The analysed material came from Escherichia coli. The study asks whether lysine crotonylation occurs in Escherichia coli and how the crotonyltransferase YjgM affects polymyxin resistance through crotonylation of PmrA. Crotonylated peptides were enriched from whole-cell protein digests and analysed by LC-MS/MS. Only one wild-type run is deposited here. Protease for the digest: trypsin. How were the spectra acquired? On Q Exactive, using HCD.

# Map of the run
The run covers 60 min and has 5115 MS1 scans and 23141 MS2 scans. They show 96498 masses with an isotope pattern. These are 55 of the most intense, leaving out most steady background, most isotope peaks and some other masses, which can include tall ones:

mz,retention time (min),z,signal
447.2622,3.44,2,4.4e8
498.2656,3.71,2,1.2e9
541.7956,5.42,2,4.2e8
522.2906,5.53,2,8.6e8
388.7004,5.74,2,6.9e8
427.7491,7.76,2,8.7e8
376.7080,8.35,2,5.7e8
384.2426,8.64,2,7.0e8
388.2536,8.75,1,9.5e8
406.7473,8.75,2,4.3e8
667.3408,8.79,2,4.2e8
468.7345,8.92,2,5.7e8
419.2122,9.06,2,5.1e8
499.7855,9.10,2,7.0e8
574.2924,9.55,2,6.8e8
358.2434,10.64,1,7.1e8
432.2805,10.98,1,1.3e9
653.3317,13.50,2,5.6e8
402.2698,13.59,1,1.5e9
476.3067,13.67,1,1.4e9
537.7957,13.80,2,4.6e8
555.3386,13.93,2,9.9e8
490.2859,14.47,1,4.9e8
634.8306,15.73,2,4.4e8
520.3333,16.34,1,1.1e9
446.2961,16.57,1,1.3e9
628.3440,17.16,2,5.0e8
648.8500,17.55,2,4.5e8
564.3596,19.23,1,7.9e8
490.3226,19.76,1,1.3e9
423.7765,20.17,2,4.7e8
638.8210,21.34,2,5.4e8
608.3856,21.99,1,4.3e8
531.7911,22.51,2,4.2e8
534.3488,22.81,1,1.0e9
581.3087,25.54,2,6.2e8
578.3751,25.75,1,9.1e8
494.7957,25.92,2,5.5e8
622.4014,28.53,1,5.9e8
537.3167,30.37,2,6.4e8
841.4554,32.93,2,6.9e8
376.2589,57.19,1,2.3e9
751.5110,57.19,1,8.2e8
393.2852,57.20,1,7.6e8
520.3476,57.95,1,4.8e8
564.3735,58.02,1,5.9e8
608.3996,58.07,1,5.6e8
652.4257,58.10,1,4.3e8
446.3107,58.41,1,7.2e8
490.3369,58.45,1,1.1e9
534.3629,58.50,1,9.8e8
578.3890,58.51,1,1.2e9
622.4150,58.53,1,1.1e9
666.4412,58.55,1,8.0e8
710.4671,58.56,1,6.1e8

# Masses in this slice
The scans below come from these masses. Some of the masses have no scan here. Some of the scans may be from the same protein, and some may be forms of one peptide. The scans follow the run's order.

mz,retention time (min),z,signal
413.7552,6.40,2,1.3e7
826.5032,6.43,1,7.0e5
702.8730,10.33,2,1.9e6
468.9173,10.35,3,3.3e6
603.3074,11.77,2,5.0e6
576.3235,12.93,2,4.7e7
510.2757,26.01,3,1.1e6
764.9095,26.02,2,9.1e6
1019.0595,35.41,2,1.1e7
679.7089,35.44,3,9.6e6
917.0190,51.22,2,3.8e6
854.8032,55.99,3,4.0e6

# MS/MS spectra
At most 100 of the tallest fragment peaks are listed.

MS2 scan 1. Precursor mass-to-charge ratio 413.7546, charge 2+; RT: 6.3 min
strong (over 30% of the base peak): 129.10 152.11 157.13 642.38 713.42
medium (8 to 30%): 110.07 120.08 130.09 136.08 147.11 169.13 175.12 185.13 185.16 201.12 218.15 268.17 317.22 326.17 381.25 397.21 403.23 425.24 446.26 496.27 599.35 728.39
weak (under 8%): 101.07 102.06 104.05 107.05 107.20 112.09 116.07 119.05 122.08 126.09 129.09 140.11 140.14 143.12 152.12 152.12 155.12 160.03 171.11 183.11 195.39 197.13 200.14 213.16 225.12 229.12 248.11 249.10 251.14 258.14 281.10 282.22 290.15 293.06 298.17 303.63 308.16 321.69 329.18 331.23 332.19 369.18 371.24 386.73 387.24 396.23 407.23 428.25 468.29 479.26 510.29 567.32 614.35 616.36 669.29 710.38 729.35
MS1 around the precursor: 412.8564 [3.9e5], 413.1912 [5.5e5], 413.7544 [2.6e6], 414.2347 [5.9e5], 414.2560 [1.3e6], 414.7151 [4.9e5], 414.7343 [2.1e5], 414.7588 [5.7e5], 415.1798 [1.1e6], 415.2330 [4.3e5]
Fragment assignments:
- 147.11: y1
- 218.15: y2
- 317.22: y3
- 446.26: y4
- 642.38: y5
- 321.69: y5(2+)
- 713.42: y6
- 185.13: b2
- 381.25: b3
- 510.29: b4
- 129.10: y1-H2O
- 130.09: y1-NH3
- 200.14: y2-H2O
- 201.12: y2-NH3
- 428.25: y4-H2O
- 332.19: b6-NH3(2+)
- 157.13: a2
- 143.12: VA-CO internal
- 171.11: VA internal
- 229.12: EV internal
- 268.17: AK(+68.03) internal
- 298.17: K(+68.03)E-CO internal
- 308.16: K(+68.03)E-H2O internal
- 326.17: K(+68.03)E internal
- 397.21: AK(+68.03)E internal
- 407.23: K(+68.03)EV-H2O internal
- 425.24: K(+68.03)EV internal
- 496.27: AK(+68.03)EV internal
- 102.06: imm. E
Leading candidate: LAK(+68.03)EVAK
Est. probability: 0.99
Source protein: Valine--tRNA ligase (valS, Q8XCB3)

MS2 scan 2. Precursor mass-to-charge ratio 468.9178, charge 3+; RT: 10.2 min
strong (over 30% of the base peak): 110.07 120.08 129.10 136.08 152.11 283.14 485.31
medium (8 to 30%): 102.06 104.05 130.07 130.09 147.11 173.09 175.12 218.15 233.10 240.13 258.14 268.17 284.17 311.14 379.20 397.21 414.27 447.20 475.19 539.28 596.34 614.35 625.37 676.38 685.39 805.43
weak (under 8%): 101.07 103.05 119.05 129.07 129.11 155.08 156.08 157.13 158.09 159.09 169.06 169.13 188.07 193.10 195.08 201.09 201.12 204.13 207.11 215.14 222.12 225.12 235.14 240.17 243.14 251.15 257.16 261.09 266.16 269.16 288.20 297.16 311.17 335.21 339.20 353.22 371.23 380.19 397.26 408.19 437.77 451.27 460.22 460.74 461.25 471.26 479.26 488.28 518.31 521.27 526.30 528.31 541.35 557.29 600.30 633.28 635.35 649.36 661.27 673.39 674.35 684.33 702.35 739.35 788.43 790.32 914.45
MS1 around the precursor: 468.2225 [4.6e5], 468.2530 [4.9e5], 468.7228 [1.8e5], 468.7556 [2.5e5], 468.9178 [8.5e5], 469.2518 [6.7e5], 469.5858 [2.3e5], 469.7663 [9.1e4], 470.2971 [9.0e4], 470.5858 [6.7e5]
Fragment assignments:
- 147.11: y1
- 218.15: y2
- 414.27: y3
- 485.31: y4
- 614.35: y5
- 685.39: y6
- 258.14: b2
- 371.23: b3
- 557.29: b5
- 129.10: y1-H2O
- 130.09: y1-NH3
- 201.12: y2-NH3
- 596.34: y5-H2O
- 240.13: b2-H2O
- 353.22: b3-H2O
- 539.28: b5-H2O
- 702.35: b6-H2O
- 102.06: a1
- 339.20: AK(+68.03)A internal
- 379.20: EAK(+68.03)-H2O internal
- 397.21: EAK(+68.03) internal
- 136.08: imm. Y
Leading candidate: EKLEGYAEAK(+68.03)AK
Est. probability: 0.99
Source protein: Valine--tRNA ligase (valS, Q8XCB3)

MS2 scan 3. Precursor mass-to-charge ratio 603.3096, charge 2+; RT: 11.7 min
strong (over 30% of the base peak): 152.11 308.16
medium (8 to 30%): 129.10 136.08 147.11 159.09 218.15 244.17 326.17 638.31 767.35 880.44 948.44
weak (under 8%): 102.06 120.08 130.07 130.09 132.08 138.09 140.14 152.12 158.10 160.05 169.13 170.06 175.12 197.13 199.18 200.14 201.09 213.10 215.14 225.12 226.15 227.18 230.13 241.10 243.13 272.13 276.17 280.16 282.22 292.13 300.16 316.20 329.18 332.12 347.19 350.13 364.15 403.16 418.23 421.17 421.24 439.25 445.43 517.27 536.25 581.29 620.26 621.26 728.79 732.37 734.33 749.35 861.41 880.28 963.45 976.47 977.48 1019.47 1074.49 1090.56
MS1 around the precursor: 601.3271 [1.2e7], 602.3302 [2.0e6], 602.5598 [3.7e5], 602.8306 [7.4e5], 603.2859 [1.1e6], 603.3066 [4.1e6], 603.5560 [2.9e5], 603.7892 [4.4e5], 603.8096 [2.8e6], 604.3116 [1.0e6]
Fragment assignments:
- 147.11: y1
- 218.15: y2
- 347.19: y3
- 418.23: y4
- 581.29: y5
- 638.31: y6
- 880.44: y8
- 326.17: b2
- 439.25: b3
- 129.10: y1-H2O
- 130.09: y1-NH3
- 200.14: y2-H2O
- 329.18: y3-H2O
- 749.35: y7-H2O
- 308.16: b2-H2O
- 421.24: b3-H2O
- 102.06: a1
- 201.09: AE internal
- 215.14: LE-CO internal
- 225.12: LE-H2O internal
- 243.13: LE internal
- 272.13: AEA internal
- 292.13: GYA internal
- 300.16: LEG internal
- 332.12: EGY-H2O internal
- 350.13: EGY internal
- 364.15: YAE internal
- 421.17: EGYA internal
- 136.08: imm. Y
Leading candidate: EK(+68.03)LEGYAEAK
Est. probability: 0.90
Source protein: Valine--tRNA ligase (valS, Q8XCB3)

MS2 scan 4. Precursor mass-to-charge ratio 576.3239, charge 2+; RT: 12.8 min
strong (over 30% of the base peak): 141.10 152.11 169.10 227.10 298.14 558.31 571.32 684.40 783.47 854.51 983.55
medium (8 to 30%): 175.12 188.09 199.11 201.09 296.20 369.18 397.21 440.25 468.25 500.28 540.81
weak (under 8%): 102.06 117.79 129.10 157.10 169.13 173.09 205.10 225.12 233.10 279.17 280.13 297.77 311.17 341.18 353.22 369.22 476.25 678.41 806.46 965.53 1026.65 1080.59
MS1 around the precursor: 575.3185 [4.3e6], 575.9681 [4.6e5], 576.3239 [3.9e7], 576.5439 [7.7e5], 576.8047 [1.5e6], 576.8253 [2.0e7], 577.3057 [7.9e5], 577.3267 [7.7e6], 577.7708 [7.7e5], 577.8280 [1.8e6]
Fragment assignments:
- 175.12: y1
- 500.28: y3
- 571.32: y4
- 684.40: y5
- 783.47: y6
- 854.51: y7
- 983.55: y8
- 540.81: y9(2+)
- 169.10: b2
- 298.14: b3
- 369.18: b4
- 468.25: b5
- 280.13: b3-H2O
- 141.10: a2
- 341.18: a4
- 440.25: a5
- 173.09: EA-CO internal
- 199.11: PE-CO internal
- 201.09: EA internal
- 227.10: PE internal
- 397.21: AK(+68.03)E internal
- 102.06: imm. E
Leading candidate: APEAVIAK(+68.03)ER
Est. probability: 0.99
Source protein: Valine--tRNA ligase (valS, Q8XCB3)

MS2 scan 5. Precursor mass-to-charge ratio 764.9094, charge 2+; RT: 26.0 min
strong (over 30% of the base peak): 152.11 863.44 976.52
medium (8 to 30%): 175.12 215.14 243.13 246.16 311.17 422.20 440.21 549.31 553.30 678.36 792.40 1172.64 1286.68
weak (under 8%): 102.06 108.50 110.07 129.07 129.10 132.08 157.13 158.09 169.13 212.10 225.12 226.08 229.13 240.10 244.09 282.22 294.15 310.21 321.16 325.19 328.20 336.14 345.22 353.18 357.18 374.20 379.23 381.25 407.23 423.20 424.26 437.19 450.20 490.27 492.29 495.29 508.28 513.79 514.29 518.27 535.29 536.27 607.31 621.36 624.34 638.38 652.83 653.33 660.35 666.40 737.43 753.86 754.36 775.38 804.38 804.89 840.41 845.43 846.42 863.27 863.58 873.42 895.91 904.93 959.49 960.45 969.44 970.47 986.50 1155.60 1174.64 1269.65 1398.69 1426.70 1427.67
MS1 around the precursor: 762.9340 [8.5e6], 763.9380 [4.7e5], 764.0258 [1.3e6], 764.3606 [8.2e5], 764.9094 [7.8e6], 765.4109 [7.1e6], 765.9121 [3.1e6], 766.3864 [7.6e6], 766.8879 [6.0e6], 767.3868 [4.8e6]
Fragment assignments:
- 175.12: y1
- 246.16: y2
- 345.22: y3
- 492.29: y4
- 549.31: y5
- 678.36: y6
- 792.40: y7
- 863.44: y8
- 976.52: y9
- 1172.64: y10
- 1286.68: y11
- 243.13: b2
- 357.18: b3
- 553.30: b4
- 158.09: y1-NH3
- 229.13: y2-NH3
- 328.20: y3-NH3
- 660.35: y6-H2O
- 775.38: y7-NH3
- 845.43: y8-H2O
- 846.42: y8-NH3
- 959.49: y9-NH3
- 1269.65: y11-NH3
- 1398.69: y12-NH3
- 225.12: b2-H2O
- 535.29: b4-H2O
- 536.27: b4-NH3
- 215.14: a2
- 226.08: EN-H2O internal
- 244.09: EN internal
- 282.22: K(+68.03)L-CO internal
- 310.21: K(+68.03)L internal
- 311.17: NK(+68.03) internal
- 381.25: K(+68.03)LA internal
- 422.20: ENK(+68.03)-H2O internal
- 424.26: NK(+68.03)L internal
- 440.21: ENK(+68.03) internal
- 495.29: NK(+68.03)LA internal
- 102.06: imm. E
Leading candidate: IENK(+68.03)LANEGFVAR
Est. probability: 0.99
Source protein: Valine--tRNA ligase (valS, Q8XCB3)

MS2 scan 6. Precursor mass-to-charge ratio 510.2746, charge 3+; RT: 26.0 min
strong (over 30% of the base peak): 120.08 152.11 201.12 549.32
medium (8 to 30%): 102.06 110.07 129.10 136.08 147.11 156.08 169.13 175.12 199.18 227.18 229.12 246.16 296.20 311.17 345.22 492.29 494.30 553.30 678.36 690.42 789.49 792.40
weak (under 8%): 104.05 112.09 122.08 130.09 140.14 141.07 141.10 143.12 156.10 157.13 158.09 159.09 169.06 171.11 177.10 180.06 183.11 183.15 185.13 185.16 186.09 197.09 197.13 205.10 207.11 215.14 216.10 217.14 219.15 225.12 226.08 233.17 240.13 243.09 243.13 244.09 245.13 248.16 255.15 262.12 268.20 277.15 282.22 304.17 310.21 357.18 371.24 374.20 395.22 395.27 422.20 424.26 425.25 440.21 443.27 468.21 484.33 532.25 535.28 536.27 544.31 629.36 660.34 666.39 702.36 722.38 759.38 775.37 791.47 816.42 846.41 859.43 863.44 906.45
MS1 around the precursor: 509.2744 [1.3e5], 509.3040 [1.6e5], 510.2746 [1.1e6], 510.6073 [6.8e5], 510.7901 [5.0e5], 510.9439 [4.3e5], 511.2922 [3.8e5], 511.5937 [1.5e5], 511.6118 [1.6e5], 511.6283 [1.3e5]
Same neutral mass as scan 5, in a different charge state and at about the same time. The peaks in common include that scan's y1, y2, y3, y4, y5, y6, y7 and y8.
Fragment assignments:
- 175.12: y1
- 246.16: y2
- 345.22: y3
- 492.29: y4
- 549.32: y5
- 678.36: y6
- 792.40: y7
- 863.44: y8
- 243.13: b2
- 357.18: b3
- 553.30: b4
- 277.15: b4(2+)
- 666.39: b5
- 158.09: y1-NH3
- 660.34: y6-H2O
- 775.37: y7-NH3
- 846.41: y8-NH3
- 225.12: b2-H2O
- 535.28: b4-H2O
- 536.27: b4-NH3
- 215.14: a2
- 304.17: GFV internal
- 422.20: ENK(+68.03)-H2O internal
- 424.26: NK(+68.03)L internal
- 440.21: ENK(+68.03) internal
- 102.06: imm. E
- 112.09: imm. R-NH3
- 120.08: imm. F
Leading candidate: IENK(+68.03)LANEGFVAR
Est. probability: 0.99
Source protein: Valine--tRNA ligase (valS, Q8XCB3)

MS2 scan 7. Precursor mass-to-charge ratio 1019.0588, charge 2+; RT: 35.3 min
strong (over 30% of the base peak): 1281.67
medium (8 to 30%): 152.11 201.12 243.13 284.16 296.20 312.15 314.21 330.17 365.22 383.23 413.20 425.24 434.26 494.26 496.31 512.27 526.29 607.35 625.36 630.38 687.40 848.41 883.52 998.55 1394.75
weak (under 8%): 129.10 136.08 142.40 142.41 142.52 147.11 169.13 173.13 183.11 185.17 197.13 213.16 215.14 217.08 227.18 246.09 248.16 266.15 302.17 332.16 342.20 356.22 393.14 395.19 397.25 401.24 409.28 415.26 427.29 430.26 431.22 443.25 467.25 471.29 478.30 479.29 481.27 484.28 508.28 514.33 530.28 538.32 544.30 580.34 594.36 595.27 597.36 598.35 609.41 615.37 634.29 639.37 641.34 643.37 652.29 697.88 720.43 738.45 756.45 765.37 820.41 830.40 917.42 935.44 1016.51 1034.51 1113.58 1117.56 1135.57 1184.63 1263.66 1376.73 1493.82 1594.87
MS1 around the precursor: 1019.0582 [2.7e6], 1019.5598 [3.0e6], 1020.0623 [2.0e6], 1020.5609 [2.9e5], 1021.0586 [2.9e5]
Fragment assignments:
- 147.11: y1
- 248.16: y2
- 434.26: y4
- 630.38: y6
- 687.40: y7
- 883.52: y8
- 998.55: y9
- 1113.58: y10
- 1184.63: y11
- 1281.67: y12
- 641.34: y12(2+)
- 1394.75: y13
- 697.88: y13(2+)
- 1493.82: y14
- 1594.87: y15
- 243.13: b2
- 330.17: b3
- 443.25: b4
- 544.30: b5
- 643.37: b6
- 756.45: b7
- 129.10: y1-H2O
- 1263.66: y12-H2O
- 1376.73: y13-H2O
- 312.15: b3-H2O
- 425.24: b4-H2O
- 526.29: b5-H2O
- 625.36: b6-H2O
- 738.45: b7-H2O
- 215.14: a2
- 302.17: a3
- 415.26: a4
- 615.37: a6
- 169.13: PV-CO internal
- 173.13: SI-CO internal
- 183.11: SI-H2O internal
- 185.17: VL-CO internal
- 197.13: PV internal
- 201.12: SI internal
- 213.16: VL internal
- 217.08: ES internal
- 266.15: PVS-H2O internal
- 284.16: PVS internal
- 296.20: ITV-H2O internal
- 314.21: ITV internal
- 383.23: PVSV internal
- 401.24: SITV internal
- 427.29: ITVL internal
- 431.22: ESIT internal
- 484.28: PVSVT internal
- 595.27: PADDK(+68.03) internal
- 652.29: PADDK(+68.03)G internal
Leading candidate: LESITVLPADDK(+68.03)GPVSVTK
Est. probability: 0.99
Source protein: Valine--tRNA ligase (valS, Q8XCB3)

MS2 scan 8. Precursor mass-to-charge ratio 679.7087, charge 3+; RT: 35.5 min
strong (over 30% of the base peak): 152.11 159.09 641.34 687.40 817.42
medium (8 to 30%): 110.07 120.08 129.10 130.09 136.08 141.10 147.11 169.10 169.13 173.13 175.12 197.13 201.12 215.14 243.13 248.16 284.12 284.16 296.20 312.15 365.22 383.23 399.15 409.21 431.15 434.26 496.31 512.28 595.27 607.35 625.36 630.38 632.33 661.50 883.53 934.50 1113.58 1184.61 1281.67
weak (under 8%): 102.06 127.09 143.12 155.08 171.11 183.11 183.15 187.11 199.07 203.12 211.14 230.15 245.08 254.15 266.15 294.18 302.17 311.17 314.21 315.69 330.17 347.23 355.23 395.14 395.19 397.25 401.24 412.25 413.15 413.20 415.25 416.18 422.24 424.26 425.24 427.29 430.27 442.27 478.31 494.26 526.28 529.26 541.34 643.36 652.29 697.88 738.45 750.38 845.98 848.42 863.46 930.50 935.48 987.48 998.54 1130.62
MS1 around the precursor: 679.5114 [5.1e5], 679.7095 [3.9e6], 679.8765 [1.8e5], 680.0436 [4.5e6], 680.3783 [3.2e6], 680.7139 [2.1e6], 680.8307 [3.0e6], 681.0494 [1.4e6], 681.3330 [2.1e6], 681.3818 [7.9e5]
Same neutral mass as scan 7, in a different charge state and at about the same time. Recurring here: scan 7's y6, y7, y8, y10, y11, y12, y12(2+) and y13(2+).
Fragment assignments:
- 147.11: y1
- 248.16: y2
- 347.23: y3
- 434.26: y4
- 630.38: y6
- 315.69: y6(2+)
- 687.40: y7
- 883.53: y8
- 442.27: y8(2+)
- 1113.58: y10
- 1184.61: y11
- 1281.67: y12
- 641.34: y12(2+)
- 697.88: y13(2+)
- 243.13: b2
- 330.17: b3
- 643.36: b6
- 129.10: y1-H2O
- 130.09: y1-NH3
- 230.15: y2-H2O
- 632.33: y12-H2O(2+)
- 312.15: b3-H2O
- 425.24: b4-H2O
- 526.28: b5-H2O
- 625.36: b6-H2O
- 738.45: b7-H2O
- 215.14: a2
- 302.17: a3
- 254.15: GPV internal
- 266.15: PVS-H2O internal
- 284.12: PAD internal
- 284.16: PVS internal
- 296.20: ITV-H2O internal
- 314.21: ITV internal
- 383.23: PVSV internal
- 399.15: PADD internal
- 401.24: SITV internal
- 427.29: ITVL internal
- 595.27: PADDK(+68.03) internal
- 652.29: PADDK(+68.03)G internal
- 102.06: imm. E
Leading candidate: LESITVLPADDK(+68.03)GPVSVTK
Est. probability: 0.99
Source protein: Valine--tRNA ligase (valS, Q8XCB3)

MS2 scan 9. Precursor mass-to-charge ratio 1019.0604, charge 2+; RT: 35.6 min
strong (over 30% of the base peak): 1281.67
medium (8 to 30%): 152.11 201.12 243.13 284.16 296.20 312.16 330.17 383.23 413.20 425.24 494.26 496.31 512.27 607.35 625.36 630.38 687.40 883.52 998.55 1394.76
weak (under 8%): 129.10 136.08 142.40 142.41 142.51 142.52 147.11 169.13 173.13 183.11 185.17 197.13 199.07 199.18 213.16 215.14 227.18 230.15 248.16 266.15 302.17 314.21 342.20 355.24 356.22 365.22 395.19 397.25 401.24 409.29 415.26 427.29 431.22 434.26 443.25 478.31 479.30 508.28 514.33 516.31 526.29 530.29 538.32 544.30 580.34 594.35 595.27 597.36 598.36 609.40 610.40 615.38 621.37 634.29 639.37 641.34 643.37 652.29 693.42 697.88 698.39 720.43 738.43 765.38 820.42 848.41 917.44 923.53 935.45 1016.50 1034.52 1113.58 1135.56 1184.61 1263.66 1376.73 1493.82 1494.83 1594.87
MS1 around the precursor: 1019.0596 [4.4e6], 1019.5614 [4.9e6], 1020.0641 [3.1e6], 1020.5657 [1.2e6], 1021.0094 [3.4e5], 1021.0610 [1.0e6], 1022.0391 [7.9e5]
Same neutral mass as scan 8, at another charge and at about the same time. Recurring here: scan 8's y6, y7, y8, y10, y11, y12, y12(2+) and y13(2+).
Fragment assignments:
- 147.11: y1
- 248.16: y2
- 434.26: y4
- 630.38: y6
- 687.40: y7
- 883.52: y8
- 998.55: y9
- 1113.58: y10
- 1184.61: y11
- 1281.67: y12
- 641.34: y12(2+)
- 1394.76: y13
- 697.88: y13(2+)
- 1493.82: y14
- 1594.87: y15
- 243.13: b2
- 330.17: b3
- 443.25: b4
- 544.30: b5
- 643.37: b6
- 129.10: y1-H2O
- 230.15: y2-H2O
- 1263.66: y12-H2O
- 1376.73: y13-H2O
- 312.16: b3-H2O
- 425.24: b4-H2O
- 526.29: b5-H2O
- 625.36: b6-H2O
- 738.43: b7-H2O
- 215.14: a2
- 302.17: a3
- 415.26: a4
- 169.13: PV-CO internal
- 173.13: SI-CO internal
- 183.11: SI-H2O internal
- 185.17: VL-CO internal
- 197.13: PV internal
- 201.12: SI internal
- 213.16: VL internal
- 266.15: PVS-H2O internal
- 284.16: PVS internal
- 296.20: ITV-H2O internal
- 314.21: ITV internal
- 383.23: PVSV internal
- 401.24: SITV internal
- 427.29: ITVL internal
- 595.27: PADDK(+68.03) internal
- 652.29: PADDK(+68.03)G internal
- 698.39: y13(2+) 13C
- 1494.83: y14 13C
Leading candidate: LESITVLPADDK(+68.03)GPVSVTK
Est. probability: 0.99
Source protein: Valine--tRNA ligase (valS, Q8XCB3)

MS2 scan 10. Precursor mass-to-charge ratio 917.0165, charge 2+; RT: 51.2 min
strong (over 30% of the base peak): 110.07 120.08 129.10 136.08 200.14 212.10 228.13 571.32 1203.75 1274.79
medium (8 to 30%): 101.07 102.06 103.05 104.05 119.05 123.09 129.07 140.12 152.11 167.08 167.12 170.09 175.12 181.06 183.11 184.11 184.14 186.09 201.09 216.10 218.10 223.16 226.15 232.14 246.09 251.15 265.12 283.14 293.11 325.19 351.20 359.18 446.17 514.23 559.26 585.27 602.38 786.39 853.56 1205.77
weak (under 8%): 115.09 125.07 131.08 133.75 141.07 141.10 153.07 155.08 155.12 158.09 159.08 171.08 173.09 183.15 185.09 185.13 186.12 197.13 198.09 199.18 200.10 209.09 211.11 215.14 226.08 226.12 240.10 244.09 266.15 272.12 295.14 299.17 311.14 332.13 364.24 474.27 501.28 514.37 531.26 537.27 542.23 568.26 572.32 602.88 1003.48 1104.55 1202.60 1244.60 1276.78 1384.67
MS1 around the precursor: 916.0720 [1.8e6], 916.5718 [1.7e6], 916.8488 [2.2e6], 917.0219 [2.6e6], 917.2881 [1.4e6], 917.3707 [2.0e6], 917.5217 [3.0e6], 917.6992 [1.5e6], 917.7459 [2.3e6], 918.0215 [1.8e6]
Fragment assignments:
- 175.12: y1
- 514.37: y4
- 853.56: y7
- 1203.75: y10
- 602.38: y10(2+)
- 1274.79: y11
- 201.09: b2
- 332.13: b3
- 446.17: b4
- 559.26: b5
- 158.09: y1-NH3
- 542.23: b5-NH3
- 173.09: a2
- 531.26: a5
- 102.06: imm. E
- 104.05: imm. M
Leading candidate: AEMNIAPGK(+68.03)PLELLLR
Est. probability: 0.99
Source protein: Valine--tRNA ligase (valS, Q8XCB3)

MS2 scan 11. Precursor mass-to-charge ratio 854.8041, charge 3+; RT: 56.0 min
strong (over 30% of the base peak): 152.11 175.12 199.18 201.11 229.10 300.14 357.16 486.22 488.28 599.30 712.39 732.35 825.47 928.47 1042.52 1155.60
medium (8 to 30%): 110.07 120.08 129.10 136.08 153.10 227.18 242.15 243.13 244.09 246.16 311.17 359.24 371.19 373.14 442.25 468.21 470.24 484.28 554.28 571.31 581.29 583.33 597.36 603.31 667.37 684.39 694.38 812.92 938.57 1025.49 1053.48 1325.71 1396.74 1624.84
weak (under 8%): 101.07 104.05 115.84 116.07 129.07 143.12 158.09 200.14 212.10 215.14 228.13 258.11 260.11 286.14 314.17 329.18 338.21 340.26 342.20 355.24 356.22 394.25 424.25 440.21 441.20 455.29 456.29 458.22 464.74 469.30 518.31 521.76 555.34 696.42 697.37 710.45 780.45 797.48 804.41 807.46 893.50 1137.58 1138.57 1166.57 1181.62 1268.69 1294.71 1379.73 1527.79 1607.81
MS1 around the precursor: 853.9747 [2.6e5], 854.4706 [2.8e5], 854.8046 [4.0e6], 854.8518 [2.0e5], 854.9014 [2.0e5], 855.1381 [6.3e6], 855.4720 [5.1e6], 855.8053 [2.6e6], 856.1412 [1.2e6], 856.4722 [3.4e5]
Fragment assignments:
- 175.12: y1
- 246.16: y2
- 359.24: y3
- 488.28: y4
- 603.31: y5
- 732.35: y6
- 928.47: y7
- 464.74: y7(2+)
- 1042.52: y8
- 521.76: y8(2+)
- 1155.60: y9
- 1268.69: y10
- 1325.71: y11
- 1396.74: y12
- 1527.79: y13
- 1624.84: y14
- 812.92: y14(2+)
- 227.18: b2
- 342.20: b3
- 599.30: b6
- 712.39: b7
- 825.47: b8
- 1294.71: b13
- 158.09: y1-NH3
- 1025.49: y8-NH3
- 1138.57: y9-NH3
- 1379.73: y12-NH3
- 1607.81: y14-NH3
- 804.41: y14-NH3(2+)
- 581.29: b6-H2O
- 694.38: b7-H2O
- 807.46: b8-H2O
- 199.18: a2
- 571.31: a6
- 684.39: a7
- 797.48: a8
- 101.07: GA-CO internal
- 129.07: GA internal
- 200.14: IN-CO internal
- 201.11: PM-CO internal
- 215.14: EL-CO internal
- 228.13: IN internal
- 229.10: PM internal
- 242.15: AGL internal
- 243.13: EL internal
- 244.09: DGA internal
- 258.11: GAE internal
- 260.11: MAG internal
- 286.14: IDG internal
- 300.14: PMA internal
- 311.17: NK(+68.03) internal
- 314.17: AEL internal
- 338.21: ELL-H2O internal
- 340.26: LLI internal
- 355.24: AGLI internal
- 356.22: ELL internal
- 357.16: PMAG internal
- 371.19: GAEL internal
- 373.14: DGAE internal
- 424.25: INK(+68.03) internal
- 440.21: NK(+68.03)E internal
- 441.20: K(+68.03)ED internal
- 469.30: ELLI internal
- 470.24: PMAGL internal
- 583.33: PMAGLI internal
- 104.05: imm. M
Leading candidate: IIDGAELLIPMAGLINK(+68.03)EDELAR
Est. probability: 0.99
Source protein: Valine--tRNA ligase (valS, Q8XCB3)

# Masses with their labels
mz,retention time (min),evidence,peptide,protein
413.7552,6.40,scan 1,LAK(+68.03)EVAK,valS
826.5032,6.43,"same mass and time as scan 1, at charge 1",LAK(+68.03)EVAK,valS
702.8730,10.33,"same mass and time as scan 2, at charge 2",EKLEGYAEAK(+68.03)AK,valS
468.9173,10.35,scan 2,EKLEGYAEAK(+68.03)AK,valS
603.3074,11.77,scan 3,EK(+68.03)LEGYAEAK,valS
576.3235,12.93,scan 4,APEAVIAK(+68.03)ER,valS
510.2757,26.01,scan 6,IENK(+68.03)LANEGFVAR,valS
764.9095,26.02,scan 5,IENK(+68.03)LANEGFVAR,valS
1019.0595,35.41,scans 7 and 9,LESITVLPADDK(+68.03)GPVSVTK,valS
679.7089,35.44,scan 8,LESITVLPADDK(+68.03)GPVSVTK,valS
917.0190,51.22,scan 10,AEMNIAPGK(+68.03)PLELLLR,valS
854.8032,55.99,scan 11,IIDGAELLIPMAGLINK(+68.03)EDELAR,valS

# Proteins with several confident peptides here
- Scans 1, 2, 3, 4, 5, 6, 7, 8, 9, 10 and 11: 8 peptides of Valine--tRNA ligase (valS, Q8XCB3). These scans cover residues 812-827, 850-898 and 906-940 of its 951 residues.